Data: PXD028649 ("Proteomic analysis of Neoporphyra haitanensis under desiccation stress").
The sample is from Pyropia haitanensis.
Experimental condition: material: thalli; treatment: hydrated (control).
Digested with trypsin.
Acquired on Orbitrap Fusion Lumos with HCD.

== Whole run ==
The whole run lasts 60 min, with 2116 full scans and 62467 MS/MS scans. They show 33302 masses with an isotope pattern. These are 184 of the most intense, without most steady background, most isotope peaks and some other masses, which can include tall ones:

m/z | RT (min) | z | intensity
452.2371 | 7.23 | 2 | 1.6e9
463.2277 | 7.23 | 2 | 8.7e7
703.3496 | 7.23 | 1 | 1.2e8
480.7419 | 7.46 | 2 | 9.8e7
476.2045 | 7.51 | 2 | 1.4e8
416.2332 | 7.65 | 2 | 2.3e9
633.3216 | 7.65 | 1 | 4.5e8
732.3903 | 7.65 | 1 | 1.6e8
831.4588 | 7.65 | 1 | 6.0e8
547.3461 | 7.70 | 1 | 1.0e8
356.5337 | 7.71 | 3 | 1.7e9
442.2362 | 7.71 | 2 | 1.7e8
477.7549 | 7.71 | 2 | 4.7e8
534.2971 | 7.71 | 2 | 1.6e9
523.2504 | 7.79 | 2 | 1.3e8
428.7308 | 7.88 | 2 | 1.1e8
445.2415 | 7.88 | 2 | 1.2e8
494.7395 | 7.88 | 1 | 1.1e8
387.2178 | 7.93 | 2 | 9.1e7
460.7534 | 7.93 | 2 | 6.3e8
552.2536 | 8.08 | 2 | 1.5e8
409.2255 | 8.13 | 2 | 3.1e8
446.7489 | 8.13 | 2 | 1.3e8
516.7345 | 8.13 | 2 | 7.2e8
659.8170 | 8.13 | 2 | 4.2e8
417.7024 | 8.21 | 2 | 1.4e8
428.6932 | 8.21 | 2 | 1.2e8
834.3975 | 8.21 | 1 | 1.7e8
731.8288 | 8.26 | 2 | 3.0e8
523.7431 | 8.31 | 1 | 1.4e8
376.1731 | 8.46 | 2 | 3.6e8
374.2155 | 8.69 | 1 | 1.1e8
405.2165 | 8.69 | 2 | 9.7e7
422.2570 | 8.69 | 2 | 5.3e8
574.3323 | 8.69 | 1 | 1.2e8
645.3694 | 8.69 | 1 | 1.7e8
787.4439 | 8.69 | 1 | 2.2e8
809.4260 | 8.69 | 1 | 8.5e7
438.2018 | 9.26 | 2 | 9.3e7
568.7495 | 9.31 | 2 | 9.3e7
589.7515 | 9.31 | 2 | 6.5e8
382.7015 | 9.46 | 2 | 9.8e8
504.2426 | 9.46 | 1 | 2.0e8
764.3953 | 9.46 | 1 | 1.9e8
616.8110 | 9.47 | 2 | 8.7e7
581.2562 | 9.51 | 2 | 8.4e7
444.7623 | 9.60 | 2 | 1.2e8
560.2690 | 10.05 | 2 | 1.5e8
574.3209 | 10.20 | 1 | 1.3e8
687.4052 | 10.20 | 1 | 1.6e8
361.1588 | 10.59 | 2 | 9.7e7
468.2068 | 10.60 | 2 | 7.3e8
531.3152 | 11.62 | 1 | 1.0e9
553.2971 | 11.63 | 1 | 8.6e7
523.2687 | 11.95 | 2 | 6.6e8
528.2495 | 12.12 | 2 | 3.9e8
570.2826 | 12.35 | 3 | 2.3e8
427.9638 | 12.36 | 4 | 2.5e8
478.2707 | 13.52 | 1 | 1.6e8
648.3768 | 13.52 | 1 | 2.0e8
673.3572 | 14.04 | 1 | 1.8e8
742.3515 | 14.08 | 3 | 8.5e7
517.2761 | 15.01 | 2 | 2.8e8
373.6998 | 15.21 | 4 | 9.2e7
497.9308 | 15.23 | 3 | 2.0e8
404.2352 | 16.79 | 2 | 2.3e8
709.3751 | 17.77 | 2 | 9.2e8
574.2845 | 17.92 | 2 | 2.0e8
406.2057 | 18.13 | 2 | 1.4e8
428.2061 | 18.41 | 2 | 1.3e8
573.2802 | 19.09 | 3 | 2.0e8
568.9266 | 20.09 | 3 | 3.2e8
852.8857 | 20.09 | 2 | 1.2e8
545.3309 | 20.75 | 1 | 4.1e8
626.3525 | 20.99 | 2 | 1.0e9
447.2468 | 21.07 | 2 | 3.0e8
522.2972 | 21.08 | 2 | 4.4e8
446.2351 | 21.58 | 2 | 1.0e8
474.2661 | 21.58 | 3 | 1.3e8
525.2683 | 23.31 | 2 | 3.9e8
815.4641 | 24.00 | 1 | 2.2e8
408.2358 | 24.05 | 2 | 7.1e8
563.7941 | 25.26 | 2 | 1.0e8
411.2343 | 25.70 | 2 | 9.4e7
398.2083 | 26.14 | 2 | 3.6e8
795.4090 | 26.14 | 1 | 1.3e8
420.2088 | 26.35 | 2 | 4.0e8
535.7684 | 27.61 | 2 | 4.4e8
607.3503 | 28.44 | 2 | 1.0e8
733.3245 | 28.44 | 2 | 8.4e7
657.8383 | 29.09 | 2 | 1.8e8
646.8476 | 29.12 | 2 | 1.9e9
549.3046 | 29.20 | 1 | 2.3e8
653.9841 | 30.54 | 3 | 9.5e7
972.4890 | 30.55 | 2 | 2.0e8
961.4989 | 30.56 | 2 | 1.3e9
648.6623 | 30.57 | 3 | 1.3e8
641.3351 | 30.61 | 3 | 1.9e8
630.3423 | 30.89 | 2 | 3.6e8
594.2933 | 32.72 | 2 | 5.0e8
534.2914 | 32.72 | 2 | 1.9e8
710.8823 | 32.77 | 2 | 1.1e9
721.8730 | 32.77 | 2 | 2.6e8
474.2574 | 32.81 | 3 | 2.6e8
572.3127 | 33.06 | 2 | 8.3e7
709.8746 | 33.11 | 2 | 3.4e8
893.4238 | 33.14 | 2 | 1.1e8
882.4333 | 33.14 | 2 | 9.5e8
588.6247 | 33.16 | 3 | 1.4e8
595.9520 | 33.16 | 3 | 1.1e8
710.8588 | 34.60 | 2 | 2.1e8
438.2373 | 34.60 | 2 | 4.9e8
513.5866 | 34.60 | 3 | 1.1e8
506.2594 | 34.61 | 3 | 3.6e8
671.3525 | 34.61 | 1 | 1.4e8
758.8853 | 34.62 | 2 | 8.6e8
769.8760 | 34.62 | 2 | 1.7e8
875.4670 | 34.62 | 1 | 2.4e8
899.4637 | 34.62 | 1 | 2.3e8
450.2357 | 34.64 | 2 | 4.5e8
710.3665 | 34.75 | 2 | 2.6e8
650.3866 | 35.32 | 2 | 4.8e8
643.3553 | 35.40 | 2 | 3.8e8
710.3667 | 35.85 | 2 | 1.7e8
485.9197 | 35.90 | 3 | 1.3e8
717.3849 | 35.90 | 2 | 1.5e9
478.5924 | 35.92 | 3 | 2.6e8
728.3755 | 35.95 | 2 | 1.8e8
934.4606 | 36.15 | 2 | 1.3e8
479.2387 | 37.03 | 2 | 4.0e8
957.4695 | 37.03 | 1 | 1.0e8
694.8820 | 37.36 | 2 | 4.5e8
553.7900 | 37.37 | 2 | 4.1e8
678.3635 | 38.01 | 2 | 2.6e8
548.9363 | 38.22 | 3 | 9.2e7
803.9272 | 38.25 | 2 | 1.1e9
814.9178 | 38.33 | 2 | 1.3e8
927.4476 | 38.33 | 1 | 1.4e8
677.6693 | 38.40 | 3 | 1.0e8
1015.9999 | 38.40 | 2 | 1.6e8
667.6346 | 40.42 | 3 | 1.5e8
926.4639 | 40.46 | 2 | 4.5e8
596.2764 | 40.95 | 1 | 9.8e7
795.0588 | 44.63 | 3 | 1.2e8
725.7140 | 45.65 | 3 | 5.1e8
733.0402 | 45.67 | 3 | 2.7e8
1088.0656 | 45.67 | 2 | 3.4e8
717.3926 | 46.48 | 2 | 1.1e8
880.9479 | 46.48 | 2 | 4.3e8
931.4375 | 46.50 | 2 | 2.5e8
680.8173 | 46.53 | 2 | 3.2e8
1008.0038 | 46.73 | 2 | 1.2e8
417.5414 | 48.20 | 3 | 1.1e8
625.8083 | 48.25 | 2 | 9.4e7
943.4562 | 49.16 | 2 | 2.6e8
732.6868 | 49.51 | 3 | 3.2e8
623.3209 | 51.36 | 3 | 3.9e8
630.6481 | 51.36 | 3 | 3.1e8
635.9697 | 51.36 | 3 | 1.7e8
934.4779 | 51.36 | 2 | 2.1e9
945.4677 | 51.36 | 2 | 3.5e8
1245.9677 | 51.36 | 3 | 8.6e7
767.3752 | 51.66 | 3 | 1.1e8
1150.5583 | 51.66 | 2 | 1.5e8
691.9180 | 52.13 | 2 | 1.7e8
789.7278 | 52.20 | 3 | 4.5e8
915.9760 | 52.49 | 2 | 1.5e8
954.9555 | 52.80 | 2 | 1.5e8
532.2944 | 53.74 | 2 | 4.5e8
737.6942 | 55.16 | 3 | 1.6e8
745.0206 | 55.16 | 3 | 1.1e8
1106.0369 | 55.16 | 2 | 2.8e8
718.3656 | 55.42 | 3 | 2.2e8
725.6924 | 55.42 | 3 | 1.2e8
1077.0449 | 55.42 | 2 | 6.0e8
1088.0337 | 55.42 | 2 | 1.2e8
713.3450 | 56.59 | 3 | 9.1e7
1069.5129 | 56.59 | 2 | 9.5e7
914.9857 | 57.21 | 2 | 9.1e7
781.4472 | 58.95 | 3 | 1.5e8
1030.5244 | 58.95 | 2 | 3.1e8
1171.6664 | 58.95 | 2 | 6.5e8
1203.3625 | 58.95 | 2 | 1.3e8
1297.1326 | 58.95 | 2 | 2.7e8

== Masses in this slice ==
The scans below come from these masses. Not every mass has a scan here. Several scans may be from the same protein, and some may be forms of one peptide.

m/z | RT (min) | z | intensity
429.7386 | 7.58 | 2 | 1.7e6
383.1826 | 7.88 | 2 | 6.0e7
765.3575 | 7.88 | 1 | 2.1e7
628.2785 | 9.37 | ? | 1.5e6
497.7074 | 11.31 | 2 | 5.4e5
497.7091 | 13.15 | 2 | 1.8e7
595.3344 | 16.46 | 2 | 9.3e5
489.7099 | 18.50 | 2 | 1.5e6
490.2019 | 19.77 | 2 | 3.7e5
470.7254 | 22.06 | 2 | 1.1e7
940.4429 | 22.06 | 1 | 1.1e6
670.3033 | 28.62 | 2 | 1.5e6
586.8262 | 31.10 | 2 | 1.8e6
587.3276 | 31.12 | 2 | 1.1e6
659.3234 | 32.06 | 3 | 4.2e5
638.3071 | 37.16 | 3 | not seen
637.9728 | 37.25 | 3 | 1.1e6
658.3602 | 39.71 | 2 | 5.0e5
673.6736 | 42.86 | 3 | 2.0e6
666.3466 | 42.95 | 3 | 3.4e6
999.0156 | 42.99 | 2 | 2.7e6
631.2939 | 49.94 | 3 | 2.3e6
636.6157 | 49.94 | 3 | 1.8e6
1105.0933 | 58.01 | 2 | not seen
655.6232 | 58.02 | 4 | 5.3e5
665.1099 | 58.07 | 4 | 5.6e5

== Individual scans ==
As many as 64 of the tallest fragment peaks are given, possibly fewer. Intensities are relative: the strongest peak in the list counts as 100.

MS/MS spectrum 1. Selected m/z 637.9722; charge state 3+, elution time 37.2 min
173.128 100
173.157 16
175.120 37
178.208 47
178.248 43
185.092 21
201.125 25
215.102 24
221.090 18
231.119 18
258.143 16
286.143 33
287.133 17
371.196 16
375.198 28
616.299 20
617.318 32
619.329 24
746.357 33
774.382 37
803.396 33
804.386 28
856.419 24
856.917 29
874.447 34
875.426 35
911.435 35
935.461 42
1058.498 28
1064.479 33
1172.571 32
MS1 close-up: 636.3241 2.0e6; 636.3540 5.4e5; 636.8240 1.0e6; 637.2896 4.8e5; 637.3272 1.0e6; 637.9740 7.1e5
Candidate: SLGYGYVNFHNVADAER
Certainty: probable, 95%
From: Uncharacterized protein (I4F81_003857, A0ACC3BUN7, Pyropia yezoensis)
Matched peaks:
* 173.128 = a2
* 175.120 = y1
* 201.125 = b2
* 258.143 = b3
* 286.143 = internal-VAD
* 287.133 = y2-NH3
* 375.198 = y3
* 746.357 = y13++
* 774.382 = y7
* 911.435 = y8
* 1058.498 = y9

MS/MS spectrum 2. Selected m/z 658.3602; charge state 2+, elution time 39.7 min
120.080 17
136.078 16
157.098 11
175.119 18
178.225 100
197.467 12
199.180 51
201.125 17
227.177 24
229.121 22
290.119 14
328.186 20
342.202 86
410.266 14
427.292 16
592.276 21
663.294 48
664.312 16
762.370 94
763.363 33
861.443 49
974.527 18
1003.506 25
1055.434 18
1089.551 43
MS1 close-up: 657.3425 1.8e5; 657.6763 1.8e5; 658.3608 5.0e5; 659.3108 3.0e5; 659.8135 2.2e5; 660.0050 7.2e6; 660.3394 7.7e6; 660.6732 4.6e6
Candidate: LLDLVVADDQSK
Certainty: probable, 90%
From: Heat shock protein 90-1 (W0I5T2, Pyropia haitanensis)
Matched peaks:
* 199.180 = a2
* 201.125 = internal-LD-CO
* 227.177 = b2
* 229.121 = internal-LD
* 328.186 = internal-DLV
* 342.202 = b3
* 663.294 = y6
* 762.370 = y7
* 861.443 = y8
* 974.527 = y9
* 1089.551 = y10

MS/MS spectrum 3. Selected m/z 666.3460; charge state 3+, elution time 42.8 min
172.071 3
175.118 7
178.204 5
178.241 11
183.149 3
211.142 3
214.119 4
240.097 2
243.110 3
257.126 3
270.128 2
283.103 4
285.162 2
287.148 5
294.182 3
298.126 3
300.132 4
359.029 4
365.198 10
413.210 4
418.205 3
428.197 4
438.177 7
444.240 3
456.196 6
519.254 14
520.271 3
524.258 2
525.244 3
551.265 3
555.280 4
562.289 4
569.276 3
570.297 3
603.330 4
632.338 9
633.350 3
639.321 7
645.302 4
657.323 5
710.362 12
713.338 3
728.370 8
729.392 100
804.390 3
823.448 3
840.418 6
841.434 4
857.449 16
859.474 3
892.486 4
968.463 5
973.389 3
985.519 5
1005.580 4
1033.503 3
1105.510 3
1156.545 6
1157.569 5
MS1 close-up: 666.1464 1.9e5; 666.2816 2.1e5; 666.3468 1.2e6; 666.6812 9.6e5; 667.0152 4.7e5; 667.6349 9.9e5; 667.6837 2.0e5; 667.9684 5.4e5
Candidate: QWGTLAALGNQQPITNER
Certainty: confident, 99%
From: Uncharacterized protein (I4F81_009612, A0ACC3CB70, Pyropia yezoensis)
Matched peaks:
* 172.071 = internal-GN
* 175.118 = y1
* 183.149 = internal-PI-CO
* 211.142 = internal-PI
* 243.110 = internal-NQ
* 257.126 = internal-QQ
* 287.148 = a2
* 300.132 = internal-GNQ
* 365.198 = y6++
* 418.205 = y3
* 456.196 = b4-NH3
* 519.254 = y4
* 555.280 = internal-PITNE
* 569.276 = b5-NH3
* 632.338 = y5
* 639.321 = b6-H2O
* 710.362 = b7-H2O
* 728.370 = b7
* 729.392 = y6
* 823.448 = b8-H2O
* 840.418 = y7-NH3
* 857.449 = y7
* 985.519 = y8

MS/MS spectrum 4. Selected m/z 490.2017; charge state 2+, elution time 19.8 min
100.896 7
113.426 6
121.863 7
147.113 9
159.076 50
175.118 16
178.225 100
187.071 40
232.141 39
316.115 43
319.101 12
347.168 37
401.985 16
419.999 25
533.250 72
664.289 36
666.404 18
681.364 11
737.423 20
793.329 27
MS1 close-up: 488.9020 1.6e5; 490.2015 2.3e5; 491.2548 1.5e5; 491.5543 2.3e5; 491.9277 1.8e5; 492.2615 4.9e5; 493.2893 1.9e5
Candidate: DAEMWN(deam)GR
Certainty: confident, 99%
From: Uncharacterized protein (I4F81_009612, A0ACC3CB70, Pyropia yezoensis)
Matched peaks:
* 159.076 = a2
* 175.118 = y1
* 187.071 = b2
* 232.141 = y2
* 316.115 = b3
* 347.168 = y3
* 533.250 = y4
* 664.289 = y5
* 793.329 = y6

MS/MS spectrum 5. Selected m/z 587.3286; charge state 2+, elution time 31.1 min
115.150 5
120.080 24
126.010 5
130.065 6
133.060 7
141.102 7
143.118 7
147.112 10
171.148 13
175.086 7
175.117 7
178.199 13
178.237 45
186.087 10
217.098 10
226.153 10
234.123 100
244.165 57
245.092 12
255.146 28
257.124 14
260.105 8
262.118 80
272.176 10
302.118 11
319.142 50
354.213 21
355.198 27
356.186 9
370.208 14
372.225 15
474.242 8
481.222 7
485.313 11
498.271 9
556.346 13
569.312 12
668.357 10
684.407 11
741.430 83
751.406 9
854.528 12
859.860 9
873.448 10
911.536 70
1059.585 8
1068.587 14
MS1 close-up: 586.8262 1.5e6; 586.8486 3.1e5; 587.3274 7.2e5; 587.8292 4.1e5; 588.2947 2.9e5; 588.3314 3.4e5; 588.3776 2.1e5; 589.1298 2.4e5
Candidate: NFGIGQAIQPK as its M+1 isotope
Certainty: confident, 99%
From: Uncharacterized protein (I4F81_012192, A0ACC3CI81, Pyropia yezoensis)
Matched peaks:
* 120.080 = imm F
* 147.112 = y1
* 186.087 = internal-GQ
* 234.123 = a2
* 244.165 = y2
* 245.092 = b2-NH3
* 257.124 = internal-GQA
* 262.118 = b2
* 302.118 = b3-NH3
* 319.142 = b3
* 354.213 = y3-H2O
* 355.198 = y3-NH3
* 370.208 = internal-IGQA
* 372.225 = y3
* 485.313 = y4
* 556.346 = y5
* 684.407 = y6
* 741.430 = y7
* 911.536 = y9

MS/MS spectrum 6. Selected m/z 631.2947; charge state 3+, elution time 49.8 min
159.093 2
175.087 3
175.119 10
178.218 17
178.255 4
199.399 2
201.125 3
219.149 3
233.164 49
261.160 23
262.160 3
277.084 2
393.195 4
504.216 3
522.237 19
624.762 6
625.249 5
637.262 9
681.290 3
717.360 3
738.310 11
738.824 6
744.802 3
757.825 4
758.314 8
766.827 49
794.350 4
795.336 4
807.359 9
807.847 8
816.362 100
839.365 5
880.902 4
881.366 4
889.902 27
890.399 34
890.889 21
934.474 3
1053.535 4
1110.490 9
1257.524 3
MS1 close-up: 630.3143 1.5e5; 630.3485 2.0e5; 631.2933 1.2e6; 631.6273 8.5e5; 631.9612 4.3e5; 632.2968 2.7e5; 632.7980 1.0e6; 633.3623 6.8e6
Candidate: no confident match

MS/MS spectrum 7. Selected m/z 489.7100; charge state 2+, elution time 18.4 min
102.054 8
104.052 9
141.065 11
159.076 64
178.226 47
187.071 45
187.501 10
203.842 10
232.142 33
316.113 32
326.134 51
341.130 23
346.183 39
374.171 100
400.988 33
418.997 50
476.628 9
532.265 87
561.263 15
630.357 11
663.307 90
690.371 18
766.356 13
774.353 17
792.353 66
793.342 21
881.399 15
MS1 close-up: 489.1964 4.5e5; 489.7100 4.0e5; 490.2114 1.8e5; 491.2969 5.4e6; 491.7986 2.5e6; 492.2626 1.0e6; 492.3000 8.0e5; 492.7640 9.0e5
Relative to scan 4, this peptide measures about 0.98 Da lighter. Recurring here: scan 4's b2, b3 and y2. Shifted by that mass: scan 4's y3 to 346.183, y4 to 532.265, y5 to 663.307, y6 to 792.353.
Candidate: DAEMWNGR
Certainty: confident, 99%
From: Uncharacterized protein (I4F81_009612, A0ACC3CB70, Pyropia yezoensis)
Matched peaks:
* 102.054 = imm E
* 104.052 = imm M
* 159.076 = a2
* 187.071 = b2
* 232.142 = y2
* 316.113 = b3
* 346.183 = y3
* 532.265 = y4
* 663.307 = y5
* 792.353 = y6

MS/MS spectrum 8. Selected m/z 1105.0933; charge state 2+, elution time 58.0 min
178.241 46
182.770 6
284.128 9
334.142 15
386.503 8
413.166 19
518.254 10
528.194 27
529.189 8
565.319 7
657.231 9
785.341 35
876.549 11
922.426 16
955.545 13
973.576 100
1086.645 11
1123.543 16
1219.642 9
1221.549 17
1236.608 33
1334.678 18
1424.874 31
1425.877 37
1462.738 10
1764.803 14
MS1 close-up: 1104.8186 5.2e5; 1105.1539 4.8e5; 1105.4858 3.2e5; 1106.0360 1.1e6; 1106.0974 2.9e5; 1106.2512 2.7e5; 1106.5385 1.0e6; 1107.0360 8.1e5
Candidate: PGEEDEKPAGLIPPLTFGLTK
Certainty: probable, 90%
From: Uncharacterized protein (I4F81_009612, A0ACC3CB70, Pyropia yezoensis)
Matched peaks:
* 284.128 = b3
* 413.166 = b4
* 528.194 = b5
* 657.231 = b6
* 785.341 = b7
* 955.545 = y9-H2O
* 973.576 = y9
* 1086.645 = y10
* 1123.543 = b11
* 1236.608 = b12
* 1424.874 = y14
* 1425.877 = y14 M+1

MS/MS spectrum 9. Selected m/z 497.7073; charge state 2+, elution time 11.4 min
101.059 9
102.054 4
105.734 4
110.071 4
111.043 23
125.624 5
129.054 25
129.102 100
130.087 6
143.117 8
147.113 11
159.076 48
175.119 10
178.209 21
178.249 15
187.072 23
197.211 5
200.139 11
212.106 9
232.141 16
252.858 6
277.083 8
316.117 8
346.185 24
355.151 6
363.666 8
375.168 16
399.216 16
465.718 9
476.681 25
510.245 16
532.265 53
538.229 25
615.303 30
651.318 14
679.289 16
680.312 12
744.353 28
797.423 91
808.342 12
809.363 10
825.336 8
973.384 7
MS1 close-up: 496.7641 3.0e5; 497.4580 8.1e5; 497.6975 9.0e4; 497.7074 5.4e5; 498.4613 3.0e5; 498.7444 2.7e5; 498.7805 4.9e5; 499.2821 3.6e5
Compared with scan 7, this peptide measures about 15.99 Da heavier. Shared peaks include scan 7's b2, b3, y2, y3 and y4. Moved by the same mass: scan 7's y6 to 808.342.
Candidate: DAEM(ox)WNGR
Certainty: confident, 99%
From: Uncharacterized protein (I4F81_009612, A0ACC3CB70, Pyropia yezoensis)
Matched peaks:
* 102.054 = imm E
* 159.076 = a2
* 175.119 = y1
* 187.072 = b2
* 232.141 = y2
* 316.117 = b3
* 346.185 = y3
* 532.265 = y4
* 615.303 = y5-CH4SO
* 808.342 = y6

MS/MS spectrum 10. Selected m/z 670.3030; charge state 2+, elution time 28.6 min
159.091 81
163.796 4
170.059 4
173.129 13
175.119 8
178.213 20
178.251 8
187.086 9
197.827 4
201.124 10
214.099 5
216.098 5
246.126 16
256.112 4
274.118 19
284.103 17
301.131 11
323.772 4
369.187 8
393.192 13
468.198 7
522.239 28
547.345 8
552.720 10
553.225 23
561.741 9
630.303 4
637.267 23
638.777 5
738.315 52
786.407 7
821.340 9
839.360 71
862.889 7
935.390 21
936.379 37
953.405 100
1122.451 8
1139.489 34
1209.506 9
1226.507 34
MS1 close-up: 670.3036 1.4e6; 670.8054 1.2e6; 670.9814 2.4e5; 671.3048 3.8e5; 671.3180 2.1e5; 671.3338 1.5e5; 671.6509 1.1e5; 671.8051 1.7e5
Candidate: LSWNTTDESMR
Certainty: confident, 99%
From: Uncharacterized protein (I4F81_000433, A0ACC3BIP5, Pyropia yezoensis)
Matched peaks:
* 159.091 = imm W
* 173.129 = a2
* 175.119 = y1
* 201.124 = b2
* 216.098 = internal-NT
* 246.126 = internal-SW-CO
* 274.118 = internal-SW
* 301.131 = internal-WN
* 369.187 = b3-H2O
* 393.192 = y3
* 468.198 = y8-H2O++
* 522.239 = y4
* 561.741 = y9-NH3++
* 637.267 = y5
* 738.315 = y6
* 821.340 = y7-H2O
* 839.360 = y7
* 935.390 = y8-H2O
* 936.379 = y8-NH3
* 953.405 = y8
* 1122.451 = y9-NH3
* 1139.489 = y9
* 1209.506 = y10-NH3
* 1226.507 = y10

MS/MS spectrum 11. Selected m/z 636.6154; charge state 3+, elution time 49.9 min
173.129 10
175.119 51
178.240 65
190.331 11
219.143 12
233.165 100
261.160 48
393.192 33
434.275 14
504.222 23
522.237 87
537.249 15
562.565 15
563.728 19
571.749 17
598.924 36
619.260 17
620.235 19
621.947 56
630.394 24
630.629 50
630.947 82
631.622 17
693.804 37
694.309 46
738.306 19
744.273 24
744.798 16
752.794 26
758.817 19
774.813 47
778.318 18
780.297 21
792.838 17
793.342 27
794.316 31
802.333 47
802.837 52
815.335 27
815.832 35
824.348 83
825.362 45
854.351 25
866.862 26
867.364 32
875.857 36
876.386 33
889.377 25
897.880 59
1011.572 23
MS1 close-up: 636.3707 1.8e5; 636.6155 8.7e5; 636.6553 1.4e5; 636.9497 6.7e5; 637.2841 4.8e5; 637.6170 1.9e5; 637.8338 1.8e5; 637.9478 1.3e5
Candidate: LFVGNLSWNTTDESMR + a calcium ion in place of two protons (+37.947 Da) (site open)
Certainty: possible, 40%
From: Uncharacterized protein (I4F81_000433, A0ACC3BIP5, Pyropia yezoensis), if the peptide is right
Matched peaks:
* 175.119 = y1
* 233.165 = a2
* 261.160 = b2
* 393.192 = y3
* 504.222 = y4-H2O
* 522.237 = y4
* 598.924 = y15+++
* 630.947 = precursor-NH3+++
* 774.813 = y13++
* 815.335 = y14-H2O++
* 815.832 = y14-NH3++
* 824.348 = y14++
* 889.377 = y15-NH3++
* 897.880 = y15++

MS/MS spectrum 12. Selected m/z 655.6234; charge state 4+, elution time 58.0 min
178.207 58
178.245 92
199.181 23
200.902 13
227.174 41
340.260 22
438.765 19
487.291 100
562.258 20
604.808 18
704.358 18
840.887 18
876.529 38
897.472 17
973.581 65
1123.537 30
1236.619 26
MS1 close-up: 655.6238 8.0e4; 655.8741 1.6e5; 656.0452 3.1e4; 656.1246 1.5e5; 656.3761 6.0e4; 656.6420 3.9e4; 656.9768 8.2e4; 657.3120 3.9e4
Candidate: LLLAPGEEDEKPAGLIPPLTFGLTK
Certainty: possible, 60%
From: Uncharacterized protein (I4F81_009612, A0ACC3CB70, Pyropia yezoensis), if the peptide is right
Matched peaks:
* 199.181 = a2
* 227.174 = b2
* 340.260 = b3
* 438.765 = y8++
* 487.291 = y9++
* 876.529 = y8
* 973.581 = y9

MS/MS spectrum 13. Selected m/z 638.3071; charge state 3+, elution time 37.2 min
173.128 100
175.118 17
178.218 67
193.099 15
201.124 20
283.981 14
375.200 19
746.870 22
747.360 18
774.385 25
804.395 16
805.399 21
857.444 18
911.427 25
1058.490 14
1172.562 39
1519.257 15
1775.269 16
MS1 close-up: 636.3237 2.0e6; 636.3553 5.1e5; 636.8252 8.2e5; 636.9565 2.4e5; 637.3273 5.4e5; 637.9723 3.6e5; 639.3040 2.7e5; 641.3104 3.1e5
Candidate: SLGYGYVNFHNVADAER as its M+1 isotope
Certainty: probable, 90%
From: Uncharacterized protein (I4F81_003857, A0ACC3BUN7, Pyropia yezoensis)
Matched peaks:
* 173.128 = a2
* 175.118 = y1
* 201.124 = b2
* 375.200 = y3
* 774.385 = y7
* 911.427 = y8
* 1058.490 = y9
* 1172.562 = y10

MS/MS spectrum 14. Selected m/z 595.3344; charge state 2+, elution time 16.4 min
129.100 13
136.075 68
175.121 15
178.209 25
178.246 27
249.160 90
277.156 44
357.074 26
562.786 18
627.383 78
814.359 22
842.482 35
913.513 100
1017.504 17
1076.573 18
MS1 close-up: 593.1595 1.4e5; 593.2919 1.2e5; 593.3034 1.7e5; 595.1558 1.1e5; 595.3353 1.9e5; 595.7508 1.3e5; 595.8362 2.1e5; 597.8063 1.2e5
Candidate: IYASQPQLAAK
Certainty: probable, 90%
From: Uncharacterized protein (I4F81_003857, A0ACC3BUN7, Pyropia yezoensis)
Matched peaks:
* 136.075 = imm Y
* 249.160 = a2
* 277.156 = b2
* 627.383 = y6
* 842.482 = y8
* 913.513 = y9
* 1076.573 = y10

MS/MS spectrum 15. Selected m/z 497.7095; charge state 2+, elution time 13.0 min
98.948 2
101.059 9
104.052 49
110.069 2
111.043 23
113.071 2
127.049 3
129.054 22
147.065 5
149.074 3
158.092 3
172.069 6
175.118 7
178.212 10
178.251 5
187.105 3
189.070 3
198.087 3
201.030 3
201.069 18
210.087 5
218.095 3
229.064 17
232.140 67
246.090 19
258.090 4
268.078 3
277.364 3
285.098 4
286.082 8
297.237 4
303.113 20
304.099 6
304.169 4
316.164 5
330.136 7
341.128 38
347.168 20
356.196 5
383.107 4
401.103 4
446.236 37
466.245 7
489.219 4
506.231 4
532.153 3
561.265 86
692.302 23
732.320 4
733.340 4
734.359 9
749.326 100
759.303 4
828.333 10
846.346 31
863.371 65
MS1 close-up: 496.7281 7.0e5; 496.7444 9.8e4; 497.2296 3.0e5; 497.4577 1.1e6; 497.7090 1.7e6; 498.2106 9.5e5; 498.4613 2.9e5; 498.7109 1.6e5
Candidate: MNGMDVDGR
Certainty: confident, 99%
From: Uncharacterized protein (I4F81_000433, A0ACC3BIP5, Pyropia yezoensis)
Matched peaks:
* 104.052 = imm M
* 158.092 = y1-NH3
* 175.118 = y1
* 189.070 = internal-GM
* 218.095 = a2
* 229.064 = b2-NH3
* 232.140 = y2
* 246.090 = b2
* 285.098 = b3-H2O
* 286.082 = b3-NH3
* 303.113 = b3
* 304.099 = internal-GMD
* 330.136 = y3-NH3
* 347.168 = y3
* 446.236 = y4
* 532.153 = b5-NH3
* 561.265 = y5
* 692.302 = y6
* 749.326 = y7
* 846.346 = y8-NH3
* 863.371 = y8

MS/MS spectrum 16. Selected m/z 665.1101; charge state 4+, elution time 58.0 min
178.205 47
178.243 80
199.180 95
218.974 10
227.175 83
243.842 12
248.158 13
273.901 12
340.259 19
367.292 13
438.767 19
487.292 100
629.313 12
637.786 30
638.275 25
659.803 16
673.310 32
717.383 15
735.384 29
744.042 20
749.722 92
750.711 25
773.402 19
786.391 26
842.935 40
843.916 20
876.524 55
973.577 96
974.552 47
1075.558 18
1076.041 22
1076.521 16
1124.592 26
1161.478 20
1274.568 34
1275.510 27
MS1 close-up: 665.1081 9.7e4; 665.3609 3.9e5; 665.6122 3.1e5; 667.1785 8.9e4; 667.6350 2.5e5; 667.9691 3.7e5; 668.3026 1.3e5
Candidate: LLLAPGEEDEKPAGLIPPLTFGLTK plus a calcium ion in place of two protons (+37.947 Da), site not determined
Certainty: possible, 40%
From: Uncharacterized protein (I4F81_009612, A0ACC3CB70, Pyropia yezoensis), if the peptide is right
Matched peaks:
* 199.180 = a2
* 227.175 = b2
* 248.158 = y2
* 340.259 = b3
* 438.767 = y8++
* 487.292 = y9++
* 749.722 = y21+++
* 773.402 = y22+++
* 786.391 = b15++
* 842.935 = b16++
* 876.524 = y8
* 973.577 = y9
* 1075.558 = y20++

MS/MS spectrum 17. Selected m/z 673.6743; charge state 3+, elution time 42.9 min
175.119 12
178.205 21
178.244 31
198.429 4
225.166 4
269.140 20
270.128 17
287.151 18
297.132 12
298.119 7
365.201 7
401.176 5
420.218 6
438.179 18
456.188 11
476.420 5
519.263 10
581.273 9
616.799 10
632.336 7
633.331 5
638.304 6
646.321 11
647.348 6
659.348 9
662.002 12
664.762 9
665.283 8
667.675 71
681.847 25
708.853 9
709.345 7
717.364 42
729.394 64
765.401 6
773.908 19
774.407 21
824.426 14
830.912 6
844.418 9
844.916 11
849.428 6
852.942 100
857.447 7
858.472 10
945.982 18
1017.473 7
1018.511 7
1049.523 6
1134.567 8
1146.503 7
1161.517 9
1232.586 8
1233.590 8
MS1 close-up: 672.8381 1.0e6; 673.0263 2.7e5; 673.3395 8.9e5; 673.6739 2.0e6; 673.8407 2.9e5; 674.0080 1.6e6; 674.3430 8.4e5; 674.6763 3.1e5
Candidate: unassigned

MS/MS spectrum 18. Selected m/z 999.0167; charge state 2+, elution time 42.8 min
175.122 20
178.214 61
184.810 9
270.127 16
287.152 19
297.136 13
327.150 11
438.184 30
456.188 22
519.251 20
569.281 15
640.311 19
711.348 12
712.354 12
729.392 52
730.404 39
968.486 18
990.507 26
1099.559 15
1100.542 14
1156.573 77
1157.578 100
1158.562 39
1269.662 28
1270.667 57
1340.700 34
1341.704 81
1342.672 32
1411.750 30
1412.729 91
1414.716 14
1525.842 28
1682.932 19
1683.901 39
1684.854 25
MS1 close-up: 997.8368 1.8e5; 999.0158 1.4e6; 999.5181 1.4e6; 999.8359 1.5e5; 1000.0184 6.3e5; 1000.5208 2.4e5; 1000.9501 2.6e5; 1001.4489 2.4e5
The same neutral mass as scan 3, at another charge and at about the same time. Shared peaks include that scan's y1, y4 and y6.
Candidate: QWGTLAALGNQQPITNER
Certainty: probable, 90%
From: Uncharacterized protein (I4F81_009612, A0ACC3CB70, Pyropia yezoensis)
Matched peaks:
* 175.122 = y1
* 287.152 = a2
* 297.136 = b2-H2O
* 456.188 = b4-NH3
* 519.251 = y4
* 569.281 = b5-NH3
* 640.311 = b6-NH3
* 711.348 = b7-NH3
* 712.354 = y6-NH3
* 729.392 = y6
* 968.486 = y8-NH3
* 990.507 = precursor-NH3++
* 1099.559 = y9
* 1156.573 = y10
* 1157.578 = y10 M+1
* 1269.662 = y11
* 1340.700 = y12
* 1411.750 = y13

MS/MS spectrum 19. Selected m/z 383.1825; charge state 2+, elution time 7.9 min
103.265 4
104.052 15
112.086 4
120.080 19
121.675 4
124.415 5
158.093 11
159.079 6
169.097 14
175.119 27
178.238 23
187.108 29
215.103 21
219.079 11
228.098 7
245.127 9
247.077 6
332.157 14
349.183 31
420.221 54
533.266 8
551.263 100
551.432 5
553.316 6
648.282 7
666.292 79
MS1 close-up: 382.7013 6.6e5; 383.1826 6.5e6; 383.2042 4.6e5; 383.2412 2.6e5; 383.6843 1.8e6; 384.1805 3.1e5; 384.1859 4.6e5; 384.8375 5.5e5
Candidate: VDMASSR
Certainty: confident, 99%
From: Uncharacterized protein (I4F81_000433, A0ACC3BIP5, Pyropia yezoensis)
Matched peaks:
* 104.052 = imm M
* 112.086 = imm R-NH3
* 158.093 = y1-NH3
* 175.119 = y1
* 187.108 = a2
* 215.103 = b2
* 219.079 = internal-DM-CO
* 245.127 = y2-NH3
* 247.077 = internal-DM
* 332.157 = y3-NH3
* 349.183 = y3
* 420.221 = y4
* 551.263 = y5
* 648.282 = y6-H2O
* 666.292 = y6

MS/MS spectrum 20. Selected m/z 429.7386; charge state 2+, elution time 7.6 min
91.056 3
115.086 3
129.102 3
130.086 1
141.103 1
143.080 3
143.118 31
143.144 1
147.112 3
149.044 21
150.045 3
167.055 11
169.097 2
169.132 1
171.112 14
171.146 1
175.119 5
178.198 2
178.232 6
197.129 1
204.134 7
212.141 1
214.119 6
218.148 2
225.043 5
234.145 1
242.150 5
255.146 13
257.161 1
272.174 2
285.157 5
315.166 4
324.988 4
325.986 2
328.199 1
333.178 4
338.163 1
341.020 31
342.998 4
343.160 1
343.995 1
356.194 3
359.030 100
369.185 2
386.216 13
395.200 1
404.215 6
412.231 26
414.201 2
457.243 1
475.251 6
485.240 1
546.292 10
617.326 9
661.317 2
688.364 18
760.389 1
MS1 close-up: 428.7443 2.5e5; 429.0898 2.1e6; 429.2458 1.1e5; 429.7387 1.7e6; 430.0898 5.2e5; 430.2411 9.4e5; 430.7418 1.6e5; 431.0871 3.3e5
Candidate: AVAGGDLAGK
Certainty: likely, 70%
From: Uncharacterized protein (I4F81_011268, A0ACC3CEZ5, Pyropia yezoensis), if the peptide is right
Matched peaks:
* 129.102 = y1-H2O
* 130.086 = y1-NH3
* 143.118 = a2
* 147.112 = y1
* 171.112 = b2
* 204.134 = y2
* 242.150 = b3
* 257.161 = y3-H2O
* 285.157 = internal-VAGG
* 328.199 = a5
* 343.160 = internal-GGDL
* 356.194 = b5
* 617.326 = y7
* 688.364 = y8

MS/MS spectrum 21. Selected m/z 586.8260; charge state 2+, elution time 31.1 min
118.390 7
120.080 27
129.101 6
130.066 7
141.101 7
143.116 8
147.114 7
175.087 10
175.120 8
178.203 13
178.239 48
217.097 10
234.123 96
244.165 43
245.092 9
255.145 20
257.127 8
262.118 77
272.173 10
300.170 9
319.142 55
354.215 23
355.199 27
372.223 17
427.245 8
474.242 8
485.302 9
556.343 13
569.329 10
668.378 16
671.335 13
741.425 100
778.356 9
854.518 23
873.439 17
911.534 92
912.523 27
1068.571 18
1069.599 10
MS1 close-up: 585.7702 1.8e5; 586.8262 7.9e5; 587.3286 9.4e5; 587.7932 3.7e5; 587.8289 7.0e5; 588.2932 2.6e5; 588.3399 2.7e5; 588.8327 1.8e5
Candidate: NFGIGQAIQPK
Certainty: confident, 99%
From: Uncharacterized protein (I4F81_012192, A0ACC3CI81, Pyropia yezoensis)
Matched peaks:
* 120.080 = imm F
* 129.101 = y1-H2O
* 147.114 = y1
* 234.123 = a2
* 244.165 = y2
* 245.092 = b2-NH3
* 262.118 = b2
* 319.142 = b3
* 354.215 = y3-H2O
* 355.199 = y3-NH3
* 372.223 = y3
* 485.302 = y4
* 556.343 = y5
* 741.425 = y7
* 854.518 = y8
* 911.534 = y9

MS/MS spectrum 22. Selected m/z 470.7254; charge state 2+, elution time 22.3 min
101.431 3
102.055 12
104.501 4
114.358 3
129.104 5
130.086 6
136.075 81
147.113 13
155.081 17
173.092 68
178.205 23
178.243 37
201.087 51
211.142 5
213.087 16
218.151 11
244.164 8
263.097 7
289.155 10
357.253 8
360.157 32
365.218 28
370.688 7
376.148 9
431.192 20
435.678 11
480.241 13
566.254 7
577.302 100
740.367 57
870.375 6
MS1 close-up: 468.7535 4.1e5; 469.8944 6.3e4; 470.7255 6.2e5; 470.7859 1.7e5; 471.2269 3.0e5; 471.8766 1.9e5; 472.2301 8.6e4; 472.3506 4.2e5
Candidate: AEYPDFAK
Certainty: confident, 99%
From: Uncharacterized protein (I4F81_009612, A0ACC3CB70, Pyropia yezoensis)
Matched peaks:
* 102.055 = imm E
* 129.104 = y1-H2O
* 130.086 = y1-NH3
* 136.075 = imm Y
* 147.113 = y1
* 173.092 = a2
* 201.087 = b2
* 213.087 = internal-PD
* 218.151 = y2
* 289.155 = y5++
* 360.157 = internal-PDF
* 365.218 = y3
* 370.688 = y6++
* 431.192 = internal-PDFA
* 480.241 = y4
* 577.302 = y5
* 740.367 = y6

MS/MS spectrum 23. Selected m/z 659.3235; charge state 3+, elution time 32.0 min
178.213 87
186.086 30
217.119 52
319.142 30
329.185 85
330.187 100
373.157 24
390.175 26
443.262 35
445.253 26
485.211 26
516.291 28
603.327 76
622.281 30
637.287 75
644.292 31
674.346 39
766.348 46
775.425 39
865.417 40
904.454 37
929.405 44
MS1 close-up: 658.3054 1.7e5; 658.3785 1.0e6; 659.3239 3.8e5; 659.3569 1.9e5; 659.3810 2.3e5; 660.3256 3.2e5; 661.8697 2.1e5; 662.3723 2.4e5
Candidate: NANVSNDTAALETASAAAAGR as its M+1 isotope
Certainty: probable, 90%
From: Uncharacterized protein (I4F81_003857, A0ACC3BUN7, Pyropia yezoensis)
Matched peaks:
* 186.086 = b2
* 445.253 = y5
* 516.291 = y6
* 603.327 = y7
* 674.346 = y8
* 904.454 = y10

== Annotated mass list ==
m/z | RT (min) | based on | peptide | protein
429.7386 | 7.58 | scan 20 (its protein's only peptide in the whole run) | AVAGGDLAGK (uncertain) | Uncharacterized protein (A0ACC3CEZ5), if the peptide is right (rests on one peptide)
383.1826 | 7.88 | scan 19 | VDMASSR | Uncharacterized protein (A0ACC3BIP5)
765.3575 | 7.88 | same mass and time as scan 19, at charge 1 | VDMASSR | Uncharacterized protein (A0ACC3BIP5)
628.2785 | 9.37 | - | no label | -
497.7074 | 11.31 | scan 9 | DAEM(ox)WNGR | Uncharacterized protein (A0ACC3CB70)
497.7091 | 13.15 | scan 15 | MNGMDVDGR | Uncharacterized protein (A0ACC3BIP5)
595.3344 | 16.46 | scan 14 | IYASQPQLAAK | Uncharacterized protein (A0ACC3BUN7)
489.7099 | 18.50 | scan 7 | DAEMWNGR | Uncharacterized protein (A0ACC3CB70)
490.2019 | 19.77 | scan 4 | DAEMWN(deam)GR | Uncharacterized protein (A0ACC3CB70)
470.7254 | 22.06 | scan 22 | AEYPDFAK | Uncharacterized protein (A0ACC3CB70)
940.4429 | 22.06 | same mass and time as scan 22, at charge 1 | AEYPDFAK | Uncharacterized protein (A0ACC3CB70)
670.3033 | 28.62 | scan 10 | LSWNTTDESMR | Uncharacterized protein (A0ACC3BIP5)
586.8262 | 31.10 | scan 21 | NFGIGQAIQPK | Uncharacterized protein (A0ACC3CI81)
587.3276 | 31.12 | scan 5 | NFGIGQAIQPK as its M+1 isotope | Uncharacterized protein (A0ACC3CI81)
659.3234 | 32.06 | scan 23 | NANVSNDTAALETASAAAAGR as its M+1 isotope | Uncharacterized protein (A0ACC3BUN7)
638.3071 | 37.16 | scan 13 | SLGYGYVNFHNVADAER as its M+1 isotope | Uncharacterized protein (A0ACC3BUN7)
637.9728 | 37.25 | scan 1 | SLGYGYVNFHNVADAER | Uncharacterized protein (A0ACC3BUN7)
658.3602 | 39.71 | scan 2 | LLDLVVADDQSK | Heat shock protein 90-1 (W0I5T2)
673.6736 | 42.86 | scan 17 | no label | -
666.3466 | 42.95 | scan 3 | QWGTLAALGNQQPITNER | Uncharacterized protein (A0ACC3CB70)
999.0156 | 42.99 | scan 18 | QWGTLAALGNQQPITNER | Uncharacterized protein (A0ACC3CB70)
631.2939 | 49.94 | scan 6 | no label | -
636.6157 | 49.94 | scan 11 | LFVGNLSWNTTDESMR plus a calcium ion in place of two protons (+37.947 Da), site not determined (only a guess) | Uncharacterized protein (A0ACC3BIP5), if the peptide is right
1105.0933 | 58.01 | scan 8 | PGEEDEKPAGLIPPLTFGLTK | Uncharacterized protein (A0ACC3CB70)
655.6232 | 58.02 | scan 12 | LLLAPGEEDEKPAGLIPPLTFGLTK (uncertain) | Uncharacterized protein (A0ACC3CB70), if the peptide is right
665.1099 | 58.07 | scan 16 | LLLAPGEEDEKPAGLIPPLTFGLTK with a calcium ion in place of two protons (+37.947 Da); the site is not settled (only a guess) | Uncharacterized protein (A0ACC3CB70), if the peptide is right

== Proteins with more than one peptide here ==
- Scans 1, 13, 14 and 23: 3 peptides of Uncharacterized protein (I4F81_003857, A0ACC3BUN7, Pyropia yezoensis). These scans cover residues 190-206, 705-725 and 764-774 of its 819 residues.
- Scans 3, 4, 7, 8, 9, 18 and 22: 4 peptides of Uncharacterized protein (I4F81_009612, A0ACC3CB70, Pyropia yezoensis). These scans cover residues 59-66, 113-130 and 162-190 of its 223 residues. Scans 12 and 16 may belong here too.
- Scans 10, 15 and 19: 3 peptides of Uncharacterized protein (I4F81_000433, A0ACC3BIP5, Pyropia yezoensis). These scans cover residues 61-71, 119-127 and 131-137 of its 139 residues. Scan 11 may belong here too.